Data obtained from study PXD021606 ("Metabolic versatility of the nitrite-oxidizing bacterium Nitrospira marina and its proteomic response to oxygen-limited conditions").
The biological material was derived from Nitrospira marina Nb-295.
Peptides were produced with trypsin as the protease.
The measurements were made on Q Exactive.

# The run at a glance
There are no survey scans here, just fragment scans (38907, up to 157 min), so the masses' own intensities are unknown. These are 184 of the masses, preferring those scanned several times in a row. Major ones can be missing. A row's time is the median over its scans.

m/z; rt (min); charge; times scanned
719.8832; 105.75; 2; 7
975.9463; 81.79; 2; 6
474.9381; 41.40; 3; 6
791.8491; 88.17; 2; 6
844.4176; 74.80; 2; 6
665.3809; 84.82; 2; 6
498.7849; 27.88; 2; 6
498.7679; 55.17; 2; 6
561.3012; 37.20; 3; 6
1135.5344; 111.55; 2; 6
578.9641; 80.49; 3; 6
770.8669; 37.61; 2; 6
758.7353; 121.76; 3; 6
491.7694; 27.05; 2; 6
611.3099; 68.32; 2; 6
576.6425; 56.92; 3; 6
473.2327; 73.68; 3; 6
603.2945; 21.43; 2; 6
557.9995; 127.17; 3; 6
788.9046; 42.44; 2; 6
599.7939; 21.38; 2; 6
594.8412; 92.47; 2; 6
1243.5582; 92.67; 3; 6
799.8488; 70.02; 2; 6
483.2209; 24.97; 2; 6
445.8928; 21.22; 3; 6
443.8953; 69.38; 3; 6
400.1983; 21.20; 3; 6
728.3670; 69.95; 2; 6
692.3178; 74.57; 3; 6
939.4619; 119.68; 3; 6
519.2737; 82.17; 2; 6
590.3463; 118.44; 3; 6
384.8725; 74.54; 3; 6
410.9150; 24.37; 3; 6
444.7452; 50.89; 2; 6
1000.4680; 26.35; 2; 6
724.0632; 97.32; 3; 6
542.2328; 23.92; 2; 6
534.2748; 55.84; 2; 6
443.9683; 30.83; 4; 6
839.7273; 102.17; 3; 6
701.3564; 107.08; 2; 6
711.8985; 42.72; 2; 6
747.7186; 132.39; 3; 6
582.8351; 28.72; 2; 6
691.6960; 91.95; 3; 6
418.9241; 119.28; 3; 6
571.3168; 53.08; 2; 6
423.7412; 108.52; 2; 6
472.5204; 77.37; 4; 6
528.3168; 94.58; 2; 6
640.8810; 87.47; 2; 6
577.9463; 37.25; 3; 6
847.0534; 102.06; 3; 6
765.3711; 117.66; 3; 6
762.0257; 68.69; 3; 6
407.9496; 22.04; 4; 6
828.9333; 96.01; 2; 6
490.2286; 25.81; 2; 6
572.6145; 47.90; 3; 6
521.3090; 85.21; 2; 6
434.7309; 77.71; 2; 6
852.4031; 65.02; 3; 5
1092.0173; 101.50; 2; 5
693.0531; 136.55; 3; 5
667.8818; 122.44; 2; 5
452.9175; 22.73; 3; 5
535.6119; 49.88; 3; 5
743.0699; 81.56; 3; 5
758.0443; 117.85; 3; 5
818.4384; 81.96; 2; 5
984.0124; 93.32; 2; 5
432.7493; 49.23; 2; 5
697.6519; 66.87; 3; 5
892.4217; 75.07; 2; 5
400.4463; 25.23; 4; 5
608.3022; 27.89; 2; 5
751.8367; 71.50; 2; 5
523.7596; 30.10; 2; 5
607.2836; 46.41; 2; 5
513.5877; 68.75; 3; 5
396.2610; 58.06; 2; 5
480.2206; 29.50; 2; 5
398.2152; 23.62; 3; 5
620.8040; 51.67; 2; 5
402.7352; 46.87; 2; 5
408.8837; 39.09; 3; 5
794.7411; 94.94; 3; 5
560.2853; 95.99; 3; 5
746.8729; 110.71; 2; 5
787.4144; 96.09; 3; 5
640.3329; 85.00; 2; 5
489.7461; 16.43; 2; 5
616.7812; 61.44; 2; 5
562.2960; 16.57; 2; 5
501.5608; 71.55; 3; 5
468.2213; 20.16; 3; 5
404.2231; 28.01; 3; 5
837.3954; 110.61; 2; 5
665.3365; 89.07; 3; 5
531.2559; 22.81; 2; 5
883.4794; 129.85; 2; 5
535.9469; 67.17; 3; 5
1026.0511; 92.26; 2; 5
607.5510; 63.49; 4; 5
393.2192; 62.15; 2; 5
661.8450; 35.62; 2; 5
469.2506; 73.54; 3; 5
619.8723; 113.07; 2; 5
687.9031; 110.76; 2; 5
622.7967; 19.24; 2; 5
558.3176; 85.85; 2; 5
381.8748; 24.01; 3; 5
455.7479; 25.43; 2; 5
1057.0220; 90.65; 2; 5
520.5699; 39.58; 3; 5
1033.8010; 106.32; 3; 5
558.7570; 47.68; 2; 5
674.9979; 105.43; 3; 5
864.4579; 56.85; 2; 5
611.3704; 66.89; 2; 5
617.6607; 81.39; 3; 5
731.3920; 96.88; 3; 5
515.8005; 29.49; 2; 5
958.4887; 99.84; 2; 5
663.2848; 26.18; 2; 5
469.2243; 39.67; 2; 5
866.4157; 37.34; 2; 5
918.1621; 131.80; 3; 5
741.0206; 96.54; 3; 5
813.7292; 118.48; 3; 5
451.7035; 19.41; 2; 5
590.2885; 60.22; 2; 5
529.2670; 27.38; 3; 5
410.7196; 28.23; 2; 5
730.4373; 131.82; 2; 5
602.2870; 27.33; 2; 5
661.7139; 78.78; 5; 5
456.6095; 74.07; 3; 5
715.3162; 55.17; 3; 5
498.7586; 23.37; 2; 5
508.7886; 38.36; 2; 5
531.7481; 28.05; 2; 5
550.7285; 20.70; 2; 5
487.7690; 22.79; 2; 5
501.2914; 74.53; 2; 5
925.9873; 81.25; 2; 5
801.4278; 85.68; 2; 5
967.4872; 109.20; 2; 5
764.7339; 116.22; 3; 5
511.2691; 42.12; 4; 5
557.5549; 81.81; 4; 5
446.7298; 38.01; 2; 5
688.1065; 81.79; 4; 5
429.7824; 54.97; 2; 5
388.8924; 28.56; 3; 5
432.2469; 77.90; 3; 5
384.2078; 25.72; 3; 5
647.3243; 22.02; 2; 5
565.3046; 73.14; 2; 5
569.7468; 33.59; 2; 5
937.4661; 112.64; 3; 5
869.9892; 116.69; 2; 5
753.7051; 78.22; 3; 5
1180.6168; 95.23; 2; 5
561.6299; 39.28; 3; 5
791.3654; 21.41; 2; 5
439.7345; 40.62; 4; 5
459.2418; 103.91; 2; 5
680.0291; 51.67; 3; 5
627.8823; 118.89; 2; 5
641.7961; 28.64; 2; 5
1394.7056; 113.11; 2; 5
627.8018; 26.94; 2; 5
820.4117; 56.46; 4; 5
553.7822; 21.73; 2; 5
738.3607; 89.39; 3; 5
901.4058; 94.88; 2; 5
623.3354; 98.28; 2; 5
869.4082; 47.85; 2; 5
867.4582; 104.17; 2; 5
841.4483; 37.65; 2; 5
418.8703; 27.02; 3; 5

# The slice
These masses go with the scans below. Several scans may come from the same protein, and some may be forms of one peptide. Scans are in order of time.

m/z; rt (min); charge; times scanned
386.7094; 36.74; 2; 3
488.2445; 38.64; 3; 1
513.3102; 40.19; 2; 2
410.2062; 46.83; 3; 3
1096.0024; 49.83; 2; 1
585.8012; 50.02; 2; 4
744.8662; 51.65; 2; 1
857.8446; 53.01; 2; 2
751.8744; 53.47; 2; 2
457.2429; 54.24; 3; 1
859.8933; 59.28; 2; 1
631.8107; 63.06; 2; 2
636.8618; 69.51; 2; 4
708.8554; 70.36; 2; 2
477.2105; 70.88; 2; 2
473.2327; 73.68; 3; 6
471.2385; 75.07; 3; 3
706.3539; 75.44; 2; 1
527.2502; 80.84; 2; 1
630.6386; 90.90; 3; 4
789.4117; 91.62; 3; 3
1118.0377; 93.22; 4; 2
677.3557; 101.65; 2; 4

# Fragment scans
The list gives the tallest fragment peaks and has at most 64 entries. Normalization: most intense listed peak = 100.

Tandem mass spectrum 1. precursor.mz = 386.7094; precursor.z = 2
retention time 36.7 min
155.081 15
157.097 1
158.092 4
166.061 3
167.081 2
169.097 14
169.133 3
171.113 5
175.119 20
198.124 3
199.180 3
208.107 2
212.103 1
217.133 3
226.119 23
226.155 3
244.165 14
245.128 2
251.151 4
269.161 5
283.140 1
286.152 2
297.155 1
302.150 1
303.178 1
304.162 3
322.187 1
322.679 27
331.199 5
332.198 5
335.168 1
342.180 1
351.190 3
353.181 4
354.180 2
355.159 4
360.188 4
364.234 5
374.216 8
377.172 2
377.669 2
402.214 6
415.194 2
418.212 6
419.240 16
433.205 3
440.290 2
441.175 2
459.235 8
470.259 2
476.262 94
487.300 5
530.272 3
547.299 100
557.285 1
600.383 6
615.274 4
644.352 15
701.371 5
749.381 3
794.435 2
Top candidate: AGPAGPFR
Confidence: 99%
Other contenders: none found
Source protein: Putative Quinol-cytochrome c reductase, cytochrome b subunit (NITMOv2_0735, A0A0K2G872, Nitrospira moscoviensis)
Identified fragments: int GP = 155.081, y1-NH3 = 158.092, int PA = 169.097, y1 = 175.119, a3 = 198.124, b3-H2O = 208.107, int PF-CO = 217.133, b3 = 226.119, int PF = 245.128, a4 = 269.161, int GPAG = 283.140, b4 = 297.155, int GPF = 302.150, y2 = 322.187, y6++ = 322.679, y7++ = 351.190, b5 = 354.180, y3-NH3 = 402.214, y3 = 419.240, y4-NH3 = 459.235, y4 = 476.262, y5-NH3 = 530.272, y5 = 547.299, y6 = 644.352, y7 = 701.371

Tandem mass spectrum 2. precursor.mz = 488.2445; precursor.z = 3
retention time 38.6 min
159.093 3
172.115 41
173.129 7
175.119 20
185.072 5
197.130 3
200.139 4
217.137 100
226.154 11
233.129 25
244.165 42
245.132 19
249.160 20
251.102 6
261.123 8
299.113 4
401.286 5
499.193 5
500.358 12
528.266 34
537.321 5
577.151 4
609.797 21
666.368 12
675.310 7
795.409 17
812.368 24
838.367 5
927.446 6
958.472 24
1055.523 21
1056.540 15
Top candidate: MLYPYEERHPK
Confidence: 99%
Other contenders: none found
Source protein: Putative Nitrite oxidoreductase, beta subunit (NITMOv2_4027, A0A0K2GHK9, Nitrospira moscoviensis)
Identified fragments: a2 = 217.137, y2-H2O = 226.154, int YP-CO = 233.129, y2 = 244.165, b2 = 245.132, int YP = 261.123, y8++ = 528.266, y4 = 537.321, y9++ = 609.797, y5 = 666.368, int PYEER = 675.310, y6 = 795.409, int PYEERH = 812.368, y7 = 958.472, y8 = 1055.523

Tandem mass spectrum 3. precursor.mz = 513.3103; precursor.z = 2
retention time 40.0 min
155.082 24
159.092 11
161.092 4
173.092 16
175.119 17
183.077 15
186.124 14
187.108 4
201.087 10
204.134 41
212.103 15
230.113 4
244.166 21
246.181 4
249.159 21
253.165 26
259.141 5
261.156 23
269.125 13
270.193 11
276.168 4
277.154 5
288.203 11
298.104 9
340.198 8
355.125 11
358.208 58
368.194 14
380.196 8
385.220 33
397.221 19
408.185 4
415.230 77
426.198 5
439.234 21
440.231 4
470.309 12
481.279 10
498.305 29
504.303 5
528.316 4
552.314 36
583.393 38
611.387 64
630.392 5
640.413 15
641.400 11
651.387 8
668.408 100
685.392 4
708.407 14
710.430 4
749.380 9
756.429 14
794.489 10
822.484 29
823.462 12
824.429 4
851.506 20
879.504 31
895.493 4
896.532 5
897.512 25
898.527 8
Top candidate: not identified

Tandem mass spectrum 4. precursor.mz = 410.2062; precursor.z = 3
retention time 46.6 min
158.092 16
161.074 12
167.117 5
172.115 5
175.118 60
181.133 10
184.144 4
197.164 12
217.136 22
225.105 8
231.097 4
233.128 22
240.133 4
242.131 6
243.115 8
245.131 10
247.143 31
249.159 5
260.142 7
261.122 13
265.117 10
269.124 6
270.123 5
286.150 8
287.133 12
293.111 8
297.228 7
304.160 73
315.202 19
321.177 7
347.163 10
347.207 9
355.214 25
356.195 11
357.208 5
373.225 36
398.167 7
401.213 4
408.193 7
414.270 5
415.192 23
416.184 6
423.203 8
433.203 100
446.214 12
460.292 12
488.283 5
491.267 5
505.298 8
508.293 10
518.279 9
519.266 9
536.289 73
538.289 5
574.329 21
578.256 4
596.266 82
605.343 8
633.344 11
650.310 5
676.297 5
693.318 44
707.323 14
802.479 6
Top candidate: KMLYPYEER
Confidence: 99%
Other contenders: none found
Source protein: Putative Nitrite oxidoreductase, beta subunit (NITMOv2_4027, A0A0K2GHK9, Nitrospira moscoviensis)
Identified fragments: y1-NH3 = 158.092, y1 = 175.118, int ML-CO = 217.136, int YP-CO = 233.128, b2-H2O = 242.131, b2-NH3 = 243.115, int ML = 245.131, b2 = 260.142, int YP = 261.122, int YE-CO = 265.117, y2-H2O = 286.150, y2-NH3 = 287.133, int YE = 293.111, y2 = 304.160, y5++ = 347.163, b3-H2O = 355.214, b3-NH3 = 356.195, b3 = 373.225, int MLY = 408.193, y3-H2O = 415.192, y3 = 433.203, a4 = 508.293, b4-H2O = 518.279, b4-NH3 = 519.266, b4 = 536.289, y4-H2O = 578.256, y4 = 596.266, a5 = 605.343, b5 = 633.344, y5-NH3 = 676.297, y5 = 693.318

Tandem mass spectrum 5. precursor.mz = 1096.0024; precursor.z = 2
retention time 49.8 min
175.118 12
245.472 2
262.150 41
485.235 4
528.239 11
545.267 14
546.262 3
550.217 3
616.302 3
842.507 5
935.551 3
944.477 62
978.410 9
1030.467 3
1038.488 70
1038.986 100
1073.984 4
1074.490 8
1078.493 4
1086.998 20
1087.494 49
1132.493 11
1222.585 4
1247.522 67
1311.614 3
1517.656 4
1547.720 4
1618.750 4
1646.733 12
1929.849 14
Top candidate: DSLGANVGNNPGEQTVAPGESR, carrying a sodium ion in place of a proton (+21.982 Da) at an undetermined site
Confidence: 40%
Other contenders: none found
Source protein: a variant or close relative of Plastocyanin-like domain-containing protein (NITMOv2_4529, A0A0K2GIY6, Nitrospira moscoviensis), if the peptide is right
Identified fragments: y1 = 175.118, y2 = 262.150, y5-NH3 = 528.239, y5 = 545.267, y6 = 616.302, y9 = 944.477, precursor-H2O++ = 1086.998, precursor-NH3++ = 1087.494, b13 = 1247.522, b17 = 1646.733, b20 = 1929.849

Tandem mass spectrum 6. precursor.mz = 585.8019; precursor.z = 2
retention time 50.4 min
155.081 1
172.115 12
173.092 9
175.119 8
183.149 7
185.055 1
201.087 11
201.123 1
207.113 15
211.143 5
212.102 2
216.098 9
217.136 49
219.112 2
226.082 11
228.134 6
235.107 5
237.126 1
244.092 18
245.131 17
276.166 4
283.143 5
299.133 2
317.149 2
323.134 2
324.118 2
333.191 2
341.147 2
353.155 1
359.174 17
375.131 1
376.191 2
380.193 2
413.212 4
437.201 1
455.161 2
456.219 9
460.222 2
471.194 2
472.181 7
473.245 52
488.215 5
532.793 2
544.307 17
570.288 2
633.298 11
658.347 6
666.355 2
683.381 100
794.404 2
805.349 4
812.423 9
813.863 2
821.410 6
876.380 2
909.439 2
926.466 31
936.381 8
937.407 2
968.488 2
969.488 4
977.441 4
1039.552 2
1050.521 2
Top candidate: no reliable match

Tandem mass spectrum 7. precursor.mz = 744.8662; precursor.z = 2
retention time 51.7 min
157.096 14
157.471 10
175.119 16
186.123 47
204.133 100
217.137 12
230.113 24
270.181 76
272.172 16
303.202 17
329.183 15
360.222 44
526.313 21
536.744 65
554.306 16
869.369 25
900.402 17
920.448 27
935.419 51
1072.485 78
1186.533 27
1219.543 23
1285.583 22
Top candidate: GVLFHC[Carbamidomethyl]DATQGVGK
Confidence: 99%
Other contenders: none found
Source protein: Cysteine desulfurase IscS (iscS, A0A0K2GIC1, Nitrospira moscoviensis)
Identified fragments: b2 = 157.096, y2-H2O = 186.123, y2 = 204.133, int TQ = 230.113, b3 = 270.181, y3 = 303.202, y4 = 360.222, a5 = 526.313, y10++ = 536.744, b5 = 554.306, b8 = 900.402, y9 = 935.419, y10 = 1072.485, b11 = 1186.533, y11 = 1219.543, b12 = 1285.583

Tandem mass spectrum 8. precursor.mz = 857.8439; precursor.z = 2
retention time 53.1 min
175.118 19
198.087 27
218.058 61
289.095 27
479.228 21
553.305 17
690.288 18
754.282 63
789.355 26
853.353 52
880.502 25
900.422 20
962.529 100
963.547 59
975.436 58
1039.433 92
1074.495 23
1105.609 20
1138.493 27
Top candidate: GC[Carbamidomethyl]AQC[Carbamidomethyl]VWVC[Carbamidomethyl]DNM[Oxidation]AK
Confidence: 99%
Other contenders: none found
Source protein: 2-oxoglutarate:ferredoxin oxidoreductase, epsilon subunit (forE, A0A0K2G817, Nitrospira moscoviensis)
Identified fragments: b2 = 218.058, b3 = 289.095, y4 = 479.228, y6-CH4SO = 690.288, y6 = 754.282, y7-CH4SO = 789.355, y7 = 853.353, y8-CH4SO = 975.436, y8 = 1039.433, y9-CH4SO = 1074.495, y9 = 1138.493

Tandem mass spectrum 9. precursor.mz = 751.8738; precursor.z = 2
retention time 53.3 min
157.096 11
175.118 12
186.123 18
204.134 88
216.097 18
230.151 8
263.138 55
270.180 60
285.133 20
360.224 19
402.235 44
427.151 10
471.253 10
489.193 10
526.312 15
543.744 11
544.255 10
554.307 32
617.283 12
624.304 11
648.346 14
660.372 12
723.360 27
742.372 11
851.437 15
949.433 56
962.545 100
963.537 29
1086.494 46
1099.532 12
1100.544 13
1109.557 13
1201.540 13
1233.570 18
Top candidate: no peptide assigned

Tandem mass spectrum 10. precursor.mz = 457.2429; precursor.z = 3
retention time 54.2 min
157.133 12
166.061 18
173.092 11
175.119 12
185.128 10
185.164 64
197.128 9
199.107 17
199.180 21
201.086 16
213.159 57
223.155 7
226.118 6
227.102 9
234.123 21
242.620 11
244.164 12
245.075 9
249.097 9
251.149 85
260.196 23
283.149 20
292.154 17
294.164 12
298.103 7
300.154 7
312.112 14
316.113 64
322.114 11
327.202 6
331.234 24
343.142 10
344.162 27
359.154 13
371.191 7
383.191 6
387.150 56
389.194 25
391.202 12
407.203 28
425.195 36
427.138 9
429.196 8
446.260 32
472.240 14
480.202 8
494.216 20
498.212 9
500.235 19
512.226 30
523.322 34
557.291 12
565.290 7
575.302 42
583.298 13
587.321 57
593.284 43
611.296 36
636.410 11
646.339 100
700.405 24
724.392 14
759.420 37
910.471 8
Top candidate: IHC[Propionamide]SVLAEDAIK
Confidence: 90%
Other contenders: none found
Source protein: Iron-sulfur cluster assembly scaffold protein IscU (iscU, A0ABM8QL31, Nitrospira defluvii)
Identified fragments: a2 = 223.155, b2 = 251.149, y2 = 260.196, int AED-H2O = 298.103, int DAI = 300.154, int AED = 316.113, y3 = 331.234, int AEDA = 387.150, b3 = 425.195, int LAED = 429.196, y4 = 446.260, b4-H2O = 494.216, int HC[Propionamide]SV = 498.212, b4 = 512.226, y5-H2O = 557.291, y5 = 575.302, a5 = 583.298, b5-H2O = 593.284, b5 = 611.296, y6 = 646.339, y7 = 759.420

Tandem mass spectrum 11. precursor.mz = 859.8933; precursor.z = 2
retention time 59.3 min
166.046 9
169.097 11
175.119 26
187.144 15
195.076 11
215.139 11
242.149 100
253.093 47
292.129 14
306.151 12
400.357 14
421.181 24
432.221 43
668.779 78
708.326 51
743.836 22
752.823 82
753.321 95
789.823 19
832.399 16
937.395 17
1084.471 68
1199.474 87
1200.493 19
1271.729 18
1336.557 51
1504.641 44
Top candidate: ITPAHDFNDFEAGER
Confidence: 99%
Other contenders: none found
Source protein: Valine--tRNA ligase (valS, A0ABM8R2G2, Nitrospira defluvii)
Identified fragments: int PA = 169.097, y1 = 175.119, a2 = 187.144, b2 = 215.139, int HD = 253.093, int PAHD = 421.181, y4 = 432.221, y11++ = 668.779, y6 = 708.326, y13++ = 752.823, y13++ isotope = 753.321, y8 = 937.395, y9 = 1084.471, y10 = 1199.474, y11 = 1336.557, y13 = 1504.641

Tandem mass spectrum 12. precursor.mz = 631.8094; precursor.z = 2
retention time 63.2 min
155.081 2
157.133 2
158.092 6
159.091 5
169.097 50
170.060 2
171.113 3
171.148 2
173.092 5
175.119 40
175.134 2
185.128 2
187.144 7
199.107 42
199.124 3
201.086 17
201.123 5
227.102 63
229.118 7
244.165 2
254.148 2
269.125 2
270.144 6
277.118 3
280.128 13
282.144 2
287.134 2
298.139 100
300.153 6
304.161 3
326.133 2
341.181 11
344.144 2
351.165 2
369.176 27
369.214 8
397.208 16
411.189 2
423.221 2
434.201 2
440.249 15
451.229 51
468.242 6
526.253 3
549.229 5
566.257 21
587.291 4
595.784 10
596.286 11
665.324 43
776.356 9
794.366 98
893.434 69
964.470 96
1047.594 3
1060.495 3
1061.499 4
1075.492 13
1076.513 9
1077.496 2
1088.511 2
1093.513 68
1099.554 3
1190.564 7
Top candidate: APDAIEVDFER as its M+1 isotope
Confidence: 98%
Other contenders: none found
Source protein: Plastocyanin-like domain-containing protein (NITMOv2_4529, A0A0K2GIY6, Nitrospira moscoviensis)
Identified fragments: int AI-CO = 157.133, y1-NH3 = 158.092, b2 = 169.097, y1 = 175.119, int AI = 185.128, int EV-CO = 201.123, int EV = 229.118, int FE = 277.118, y2-NH3 = 287.134, int DAI = 300.153, y2 = 304.161, int EVD-H2O = 326.133, int EVD = 344.144, int PDAI = 397.208, y3-NH3 = 434.201, a5 = 440.249, y3 = 451.229, b5 = 468.242, int PDAIE = 526.253, y4-NH3 = 549.229, y4 = 566.257, y10++ = 595.784, y10++ isotope = 596.286, y5 = 665.324, y6-H2O = 776.356, y6 = 794.366, y9 = 1093.513, y10 = 1190.564

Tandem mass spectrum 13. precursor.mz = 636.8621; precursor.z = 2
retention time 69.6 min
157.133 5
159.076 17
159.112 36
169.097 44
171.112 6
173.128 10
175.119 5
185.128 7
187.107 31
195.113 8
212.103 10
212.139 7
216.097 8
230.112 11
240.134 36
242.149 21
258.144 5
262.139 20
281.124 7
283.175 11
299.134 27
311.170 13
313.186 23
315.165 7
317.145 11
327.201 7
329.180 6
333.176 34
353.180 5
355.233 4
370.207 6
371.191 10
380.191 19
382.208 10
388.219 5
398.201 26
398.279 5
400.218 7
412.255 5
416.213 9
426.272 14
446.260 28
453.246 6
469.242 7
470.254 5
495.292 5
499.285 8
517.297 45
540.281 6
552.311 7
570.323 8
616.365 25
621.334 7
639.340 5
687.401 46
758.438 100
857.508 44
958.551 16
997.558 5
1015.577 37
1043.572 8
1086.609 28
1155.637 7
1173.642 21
Top candidate: VSAGTIAVAAVADK
Confidence: 99%
Other contenders: none found
Source protein: Nitrate oxidoreductase subunit alpha (NSPZN2_180002, A0ABM8RCL4, Nitrospira defluvii)
Identified fragments: int IA-CO = 157.133, int SA = 159.076, a2 = 159.112, b2-H2O = 169.097, int AV = 171.112, int IA = 185.128, b2 = 187.107, int AGT-H2O = 212.103, int SAG = 216.097, int AGT = 230.112, b3-H2O = 240.134, int AVA = 242.149, b3 = 258.144, y2 = 262.139, int AVAA = 313.186, b4 = 315.165, int SAGT = 317.145, y3 = 333.176, int IAVA = 355.233, a5 = 388.219, b5-H2O = 398.201, b5 = 416.213, y11-H2O++ = 499.285, y9 = 857.508, y10 = 958.551, y11-H2O = 997.558, y11 = 1015.577, y12 = 1086.609, y13-H2O = 1155.637, y13 = 1173.642

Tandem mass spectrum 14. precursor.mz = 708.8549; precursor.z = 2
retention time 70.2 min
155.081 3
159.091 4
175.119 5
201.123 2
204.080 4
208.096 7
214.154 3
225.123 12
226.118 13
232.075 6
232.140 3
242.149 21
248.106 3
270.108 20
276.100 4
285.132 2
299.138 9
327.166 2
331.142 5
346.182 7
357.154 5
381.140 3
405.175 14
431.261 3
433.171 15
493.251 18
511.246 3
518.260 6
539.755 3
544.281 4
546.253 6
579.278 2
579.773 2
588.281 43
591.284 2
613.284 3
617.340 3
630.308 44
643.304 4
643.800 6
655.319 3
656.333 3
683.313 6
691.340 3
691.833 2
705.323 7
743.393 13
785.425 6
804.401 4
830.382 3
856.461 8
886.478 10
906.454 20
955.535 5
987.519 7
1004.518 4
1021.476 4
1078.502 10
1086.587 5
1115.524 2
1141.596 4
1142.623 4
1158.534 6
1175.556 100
Top candidate: LQPGDYIHFNGR
Confidence: 99%
Other contenders: none found
Source protein: Plastocyanin-like domain-containing protein (NITMOv2_4529, A0A0K2GIY6, Nitrospira moscoviensis)
Identified fragments: int PG = 155.081, y1 = 175.119, a2 = 214.154, b2-NH3 = 225.123, int QP = 226.118, y2 = 232.140, b2 = 242.149, int PGD = 270.108, int HF = 285.132, y3 = 346.182, int PGDY = 433.171, y4 = 493.251, b5 = 511.246, y9++ = 539.755, int PGDYI = 546.253, y10-H2O++ = 579.278, y10-NH3++ = 579.773, y10++ = 588.281, y5-NH3 = 613.284, y5 = 630.308, y11-H2O++ = 643.304, y11-NH3++ = 643.800, int PGDYIH = 683.313, y6 = 743.393, y7 = 906.454, y8 = 1021.476, y9 = 1078.502, y10-NH3 = 1158.534, y10 = 1175.556

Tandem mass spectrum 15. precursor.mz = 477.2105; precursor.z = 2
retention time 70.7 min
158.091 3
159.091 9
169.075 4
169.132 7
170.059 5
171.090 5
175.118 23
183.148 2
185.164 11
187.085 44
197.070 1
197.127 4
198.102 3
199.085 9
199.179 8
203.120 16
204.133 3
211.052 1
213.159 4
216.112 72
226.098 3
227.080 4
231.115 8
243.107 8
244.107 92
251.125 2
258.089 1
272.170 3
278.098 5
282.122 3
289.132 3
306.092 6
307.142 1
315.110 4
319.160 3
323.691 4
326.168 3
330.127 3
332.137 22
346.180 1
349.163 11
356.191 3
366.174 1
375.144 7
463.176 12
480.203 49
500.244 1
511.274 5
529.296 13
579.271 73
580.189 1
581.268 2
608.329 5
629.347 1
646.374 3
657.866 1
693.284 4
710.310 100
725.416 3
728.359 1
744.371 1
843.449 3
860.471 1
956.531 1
Top candidate: GWMVMC[Propionamide]R
Confidence: 90%
Other contenders: none found
Source protein: Nitrate oxidoreductase subunit alpha (NSPZN2_180002, A0ABM8RCL4, Nitrospira defluvii)
Identified fragments: y1-NH3 = 158.091, Imm-W = 159.091, y1 = 175.118, int MV-CO = 203.120, a2 = 216.112, b2-H2O = 226.098, int MV = 231.115, b2 = 244.107, int MC[Propionamide]-CO = 278.098, int MC[Propionamide] = 306.092, y2-NH3 = 332.137, y2 = 349.163, b3 = 375.144, y3-NH3 = 463.176, y3 = 480.203, y4 = 579.271, y5-NH3 = 693.284, y5 = 710.310

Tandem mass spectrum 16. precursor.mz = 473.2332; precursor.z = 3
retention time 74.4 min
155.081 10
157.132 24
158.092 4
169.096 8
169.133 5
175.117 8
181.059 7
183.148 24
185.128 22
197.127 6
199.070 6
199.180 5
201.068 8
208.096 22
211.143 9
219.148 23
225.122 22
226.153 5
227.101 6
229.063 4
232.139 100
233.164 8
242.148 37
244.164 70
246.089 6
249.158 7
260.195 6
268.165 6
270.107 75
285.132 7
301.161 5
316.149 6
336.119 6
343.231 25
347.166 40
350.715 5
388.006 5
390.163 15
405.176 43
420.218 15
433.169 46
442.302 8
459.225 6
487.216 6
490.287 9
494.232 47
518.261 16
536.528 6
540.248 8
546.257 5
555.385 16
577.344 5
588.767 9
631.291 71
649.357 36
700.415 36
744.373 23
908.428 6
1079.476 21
Relative to scan 14, this peptide measures about 0.98 Da heavier. Recurring here: scan 14's b2, y1 and y2. Moved by the same mass: that scan's y3 to 347.166, y4 to 494.232, y5 to 631.291, y6 to 744.373, y9 to 1079.476.
Top candidate: LQPGDYIHFN[Deamidated]GR
Confidence: 99%
Other contenders: none found
Source protein: Plastocyanin-like domain-containing protein (NITMOv2_4529, A0A0K2GIY6, Nitrospira moscoviensis)
Identified fragments: y1-NH3 = 158.092, y1 = 175.117, b2-NH3 = 225.122, y2 = 232.139, b2 = 242.148, int PGD = 270.107, y5++ = 316.149, int GDY = 336.119, y3 = 347.166, int PGDY = 433.169, y4 = 494.232, y9++ = 540.248, y10++ = 588.767, y5 = 631.291, y6 = 744.373, y9 = 1079.476

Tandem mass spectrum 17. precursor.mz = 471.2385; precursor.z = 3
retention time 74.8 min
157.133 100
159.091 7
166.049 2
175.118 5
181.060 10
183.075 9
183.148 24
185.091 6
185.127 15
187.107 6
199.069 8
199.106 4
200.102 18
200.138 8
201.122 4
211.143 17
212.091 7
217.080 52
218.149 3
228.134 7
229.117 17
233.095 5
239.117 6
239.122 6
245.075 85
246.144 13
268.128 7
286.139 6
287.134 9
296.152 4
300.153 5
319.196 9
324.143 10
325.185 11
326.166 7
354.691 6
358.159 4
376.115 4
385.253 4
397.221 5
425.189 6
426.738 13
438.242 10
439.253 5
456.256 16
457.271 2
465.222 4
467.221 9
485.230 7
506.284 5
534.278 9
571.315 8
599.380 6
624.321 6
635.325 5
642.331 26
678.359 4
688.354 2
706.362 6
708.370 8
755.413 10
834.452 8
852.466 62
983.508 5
Top candidate: AIDEMPLWHTAK
Confidence: 99%
Other contenders: none found
Source protein: a variant or close relative of Plastocyanin-like domain-containing protein (NITMOv2_4529, A0A0K2GIY6, Nitrospira moscoviensis)
Identified fragments: a2 = 157.133, Imm-W = 159.091, b2 = 185.127, y2-H2O = 200.138, y2-NH3 = 201.122, y2 = 218.149, b3 = 300.153, y3 = 319.196, int IDE = 358.159, int DEM = 376.115, int PLW = 397.221, int WHT = 425.189, y7++ = 426.738, y4-H2O = 438.242, y4 = 456.256, int PLWH = 534.278, y5-H2O = 624.321, int PLWHT = 635.325, y5 = 642.331, int PLWHTA = 706.362, y6 = 755.413, y7-H2O = 834.452, y7 = 852.466, y8 = 983.508

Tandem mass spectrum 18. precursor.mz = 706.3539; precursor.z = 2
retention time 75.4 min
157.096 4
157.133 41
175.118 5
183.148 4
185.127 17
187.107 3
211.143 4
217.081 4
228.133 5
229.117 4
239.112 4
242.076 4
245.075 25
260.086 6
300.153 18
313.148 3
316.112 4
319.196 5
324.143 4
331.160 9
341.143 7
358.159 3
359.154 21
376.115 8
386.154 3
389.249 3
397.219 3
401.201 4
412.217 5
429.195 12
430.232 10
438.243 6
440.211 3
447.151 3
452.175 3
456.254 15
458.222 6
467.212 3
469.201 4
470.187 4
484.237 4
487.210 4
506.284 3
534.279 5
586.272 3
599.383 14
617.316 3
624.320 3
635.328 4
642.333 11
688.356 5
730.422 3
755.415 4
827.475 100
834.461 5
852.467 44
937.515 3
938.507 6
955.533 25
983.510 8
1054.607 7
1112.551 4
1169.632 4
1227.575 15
Same neutral mass as scan 17, at another charge. Recurring here: that scan's b2, b3, y3, y4, y5, y6, y7 and y8.
Top candidate: AIDEMPLWHTAK
Confidence: 99%
Other contenders: none found
Source protein: a variant or close relative of Plastocyanin-like domain-containing protein (NITMOv2_4529, A0A0K2GIY6, Nitrospira moscoviensis)
Identified fragments: a2 = 157.133, b2 = 185.127, b3 = 300.153, y3 = 319.196, int IDE = 358.159, int DEM = 376.115, int PLW = 397.219, a4 = 401.201, b4 = 429.195, y4-H2O = 438.243, y4 = 456.254, int PLWH = 534.279, y5-H2O = 624.320, int PLWHT = 635.328, y5 = 642.333, y6 = 755.415, y7-H2O = 834.461, y7 = 852.467, y8 = 983.510, y9 = 1112.551, y10 = 1227.575

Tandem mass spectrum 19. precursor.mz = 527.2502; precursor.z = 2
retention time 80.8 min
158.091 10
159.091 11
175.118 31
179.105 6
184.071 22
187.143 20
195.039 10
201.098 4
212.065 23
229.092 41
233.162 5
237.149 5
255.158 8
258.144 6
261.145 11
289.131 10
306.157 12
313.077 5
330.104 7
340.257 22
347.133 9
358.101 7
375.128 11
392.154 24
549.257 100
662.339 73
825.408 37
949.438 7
Top candidate: NNYLGWMR
Confidence: 98%
Other contenders: none found
Source protein: Valine--tRNA ligase (valS, A0ABM8R2G2, Nitrospira defluvii)
Identified fragments: y1-NH3 = 158.091, Imm-W = 159.091, y1 = 175.118, a2 = 201.098, b2-NH3 = 212.065, b2 = 229.092, y2-NH3 = 289.131, y2 = 306.157, b3-NH3 = 375.128, b3 = 392.154, y4 = 549.257, y5 = 662.339, y6 = 825.408

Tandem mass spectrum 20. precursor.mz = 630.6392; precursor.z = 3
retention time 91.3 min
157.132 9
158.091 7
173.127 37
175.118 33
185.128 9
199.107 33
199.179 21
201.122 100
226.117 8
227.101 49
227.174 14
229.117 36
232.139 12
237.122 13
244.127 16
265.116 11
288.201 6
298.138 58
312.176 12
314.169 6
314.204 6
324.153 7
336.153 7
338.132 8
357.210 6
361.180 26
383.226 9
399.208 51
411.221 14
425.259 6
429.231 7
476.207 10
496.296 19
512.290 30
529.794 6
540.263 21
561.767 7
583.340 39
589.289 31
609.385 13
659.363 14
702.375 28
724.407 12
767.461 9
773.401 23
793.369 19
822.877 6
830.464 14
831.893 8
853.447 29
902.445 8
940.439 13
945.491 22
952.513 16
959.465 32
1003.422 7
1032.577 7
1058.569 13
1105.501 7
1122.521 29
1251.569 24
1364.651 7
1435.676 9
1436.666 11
Top candidate: VEPEAIEYGENFISHR
Confidence: 99%
Other contenders: none found
Source protein: Nitrate oxidoreductase subunit alpha (NSPZN2_180002, A0ABM8RCL4, Nitrospira defluvii)
Identified fragments: y1-NH3 = 158.091, y1 = 175.118, a2 = 201.122, b2 = 229.117, int PEA = 298.138, y2 = 312.176, int EAI = 314.169, y3 = 399.208, int PEAI = 411.221, y4 = 512.290, int PEAIE = 540.263, y9++ = 561.767, y5 = 659.363, y6 = 773.401, y14-NH3++ = 822.877, y7 = 902.445, y8 = 959.465, y9-NH3 = 1105.501, y9 = 1122.521, y10 = 1251.569, y11 = 1364.651, y12 = 1435.676

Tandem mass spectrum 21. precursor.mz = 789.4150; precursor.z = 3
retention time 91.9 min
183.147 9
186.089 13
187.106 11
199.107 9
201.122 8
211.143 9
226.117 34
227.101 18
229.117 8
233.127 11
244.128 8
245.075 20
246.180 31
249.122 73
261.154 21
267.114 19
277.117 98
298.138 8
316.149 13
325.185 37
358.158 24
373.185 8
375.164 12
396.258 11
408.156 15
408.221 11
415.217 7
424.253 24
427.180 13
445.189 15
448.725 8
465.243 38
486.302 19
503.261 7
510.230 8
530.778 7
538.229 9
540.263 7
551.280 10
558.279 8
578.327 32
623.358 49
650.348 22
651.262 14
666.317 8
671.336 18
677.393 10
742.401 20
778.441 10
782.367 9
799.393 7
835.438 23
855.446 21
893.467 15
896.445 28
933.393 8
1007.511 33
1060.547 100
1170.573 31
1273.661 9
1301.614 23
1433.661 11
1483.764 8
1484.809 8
Top candidate: ISLDELPDPINVPQPDHPTIR
Confidence: 85%
Other contenders: none found
Source protein: Glutamate synthase subunit GltB (gltB, A0ABM8RF61, Nitrospira defluvii)
Identified fragments: b2 = 201.122, int SLD-H2O = 298.138, int SLD = 316.149, int PIN = 325.185, int LDE = 358.158, int PINV = 424.253, int SLDE = 445.189, y4 = 486.302, y9++ = 530.778, b5-H2O = 540.263, b5 = 558.279, y5 = 623.358, y13++ = 742.401, y7 = 835.438, y9 = 1060.547, y11 = 1273.661

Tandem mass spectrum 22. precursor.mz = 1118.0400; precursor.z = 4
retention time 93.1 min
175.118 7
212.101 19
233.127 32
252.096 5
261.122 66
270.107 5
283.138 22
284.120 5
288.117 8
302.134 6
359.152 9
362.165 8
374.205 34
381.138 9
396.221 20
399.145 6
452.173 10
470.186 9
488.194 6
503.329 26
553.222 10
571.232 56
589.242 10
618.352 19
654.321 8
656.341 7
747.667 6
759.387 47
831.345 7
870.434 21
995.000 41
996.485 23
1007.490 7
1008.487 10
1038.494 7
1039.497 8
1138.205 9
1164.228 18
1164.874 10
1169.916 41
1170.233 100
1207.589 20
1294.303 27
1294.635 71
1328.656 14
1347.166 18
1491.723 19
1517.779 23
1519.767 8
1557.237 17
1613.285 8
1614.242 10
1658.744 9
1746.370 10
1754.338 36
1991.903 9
Top candidate: GPEC[Carbamidomethyl]TPYLPNAIM[Oxidation]TTNPYVRPDDYGIPITAQHHDDKTVR
Confidence: 60%
Other contenders: none found
Source protein: Nitrate oxidoreductase subunit alpha (NSPZN2_180002, A0ABM8RCL4, Nitrospira defluvii), if the peptide is right
Identified fragments: y1 = 175.118, b3 = 284.120, y4 = 503.329, y5 = 618.352, y11++ = 654.321, y13++ = 759.387, y7 = 870.434, y8 = 1007.490, y23++ = 1347.166, y13 = 1517.779, b30-H2O++ = 1658.744

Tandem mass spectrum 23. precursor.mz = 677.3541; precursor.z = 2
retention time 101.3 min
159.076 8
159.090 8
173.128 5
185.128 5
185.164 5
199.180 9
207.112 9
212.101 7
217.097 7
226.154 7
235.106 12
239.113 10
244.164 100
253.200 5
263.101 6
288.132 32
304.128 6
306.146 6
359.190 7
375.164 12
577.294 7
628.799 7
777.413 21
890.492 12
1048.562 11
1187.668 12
Top candidate: ASFSAISLAFDPK
Confidence: 99%
Other contenders: none found
Source protein: a variant or close relative of Plastocyanin-like domain-containing protein (NITMOv2_4529, A0A0K2GIY6, Nitrospira moscoviensis)
Identified fragments: b2 = 159.076, int AI = 185.128, int SF-CO = 207.112, int SF-H2O = 217.097, y2-H2O = 226.154, int SF = 235.106, y2 = 244.164, int FD = 263.101, b3-H2O = 288.132, b3 = 306.146, y3 = 359.190, b4-H2O = 375.164, b6 = 577.294, b8 = 777.413, y8 = 890.492, y10 = 1048.562

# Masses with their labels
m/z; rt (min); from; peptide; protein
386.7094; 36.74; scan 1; AGPAGPFR; Putative Quinol-cytochrome c reductase, cytochrome b subunit (A0A0K2G872)
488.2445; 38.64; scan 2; MLYPYEERHPK; Putative Nitrite oxidoreductase, beta subunit (A0A0K2GHK9)
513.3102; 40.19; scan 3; unknown; -
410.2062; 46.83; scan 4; KMLYPYEER; Putative Nitrite oxidoreductase, beta subunit (A0A0K2GHK9)
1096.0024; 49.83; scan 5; DSLGANVGNNPGEQTVAPGESR, carrying a sodium ion in place of a proton (+21.982 Da) at an undetermined site (only a guess); a variant or close relative of Plastocyanin-like domain-containing protein (A0A0K2GIY6), if the peptide is right
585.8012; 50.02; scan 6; unknown; -
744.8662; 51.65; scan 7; GVLFHC[Carbamidomethyl]DATQGVGK; iscS
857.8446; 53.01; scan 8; GC[Carbamidomethyl]AQC[Carbamidomethyl]VWVC[Carbamidomethyl]DNM[Oxidation]AK; forE
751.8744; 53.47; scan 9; unknown; -
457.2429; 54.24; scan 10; IHC[Propionamide]SVLAEDAIK; iscU
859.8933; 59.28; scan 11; ITPAHDFNDFEAGER; valS
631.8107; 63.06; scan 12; APDAIEVDFER as its M+1 isotope; Plastocyanin-like domain-containing protein (A0A0K2GIY6)
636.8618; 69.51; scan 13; VSAGTIAVAAVADK; Nitrate oxidoreductase subunit alpha (A0ABM8RCL4)
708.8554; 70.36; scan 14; LQPGDYIHFNGR; Plastocyanin-like domain-containing protein (A0A0K2GIY6)
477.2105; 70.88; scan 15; GWMVMC[Propionamide]R; Nitrate oxidoreductase subunit alpha (A0ABM8RCL4)
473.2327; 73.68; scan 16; LQPGDYIHFN[Deamidated]GR; Plastocyanin-like domain-containing protein (A0A0K2GIY6)
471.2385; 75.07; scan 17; AIDEMPLWHTAK; a variant or close relative of Plastocyanin-like domain-containing protein (A0A0K2GIY6)
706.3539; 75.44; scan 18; AIDEMPLWHTAK; a variant or close relative of Plastocyanin-like domain-containing protein (A0A0K2GIY6)
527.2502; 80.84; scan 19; NNYLGWMR; valS
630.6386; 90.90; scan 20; VEPEAIEYGENFISHR; Nitrate oxidoreductase subunit alpha (A0ABM8RCL4)
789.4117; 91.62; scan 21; ISLDELPDPINVPQPDHPTIR; gltB
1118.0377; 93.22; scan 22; GPEC[Carbamidomethyl]TPYLPNAIM[Oxidation]TTNPYVRPDDYGIPITAQHHDDKTVR (uncertain); Nitrate oxidoreductase subunit alpha (A0ABM8RCL4), if the peptide is right
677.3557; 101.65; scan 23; ASFSAISLAFDPK; a variant or close relative of Plastocyanin-like domain-containing protein (A0A0K2GIY6)

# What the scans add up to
- Scans 2 and 4: 2 peptides of Putative Nitrite oxidoreductase, beta subunit (NITMOv2_4027, A0A0K2GHK9, Nitrospira moscoviensis). These scans cover residues 12-23 of its 429 residues.
- Scans 11 and 19: 2 peptides of Valine--tRNA ligase (valS, A0ABM8R2G2, Nitrospira defluvii). These scans cover residues 278-292 and 401-408 of its 920 residues.
- Scans 12, 14, 16, 17, 18 and 23: 4 peptides of Plastocyanin-like domain-containing protein (NITMOv2_4529, A0A0K2GIY6, Nitrospira moscoviensis) or of its close relatives. Scan 5 may belong here too.
- Scans 13, 15 and 20: 3 peptides of Nitrate oxidoreductase subunit alpha (NSPZN2_180002, A0ABM8RCL4, Nitrospira defluvii). These scans cover residues 12-25, 795-801 and 830-845 of its 1146 residues. Scan 22 may belong here too.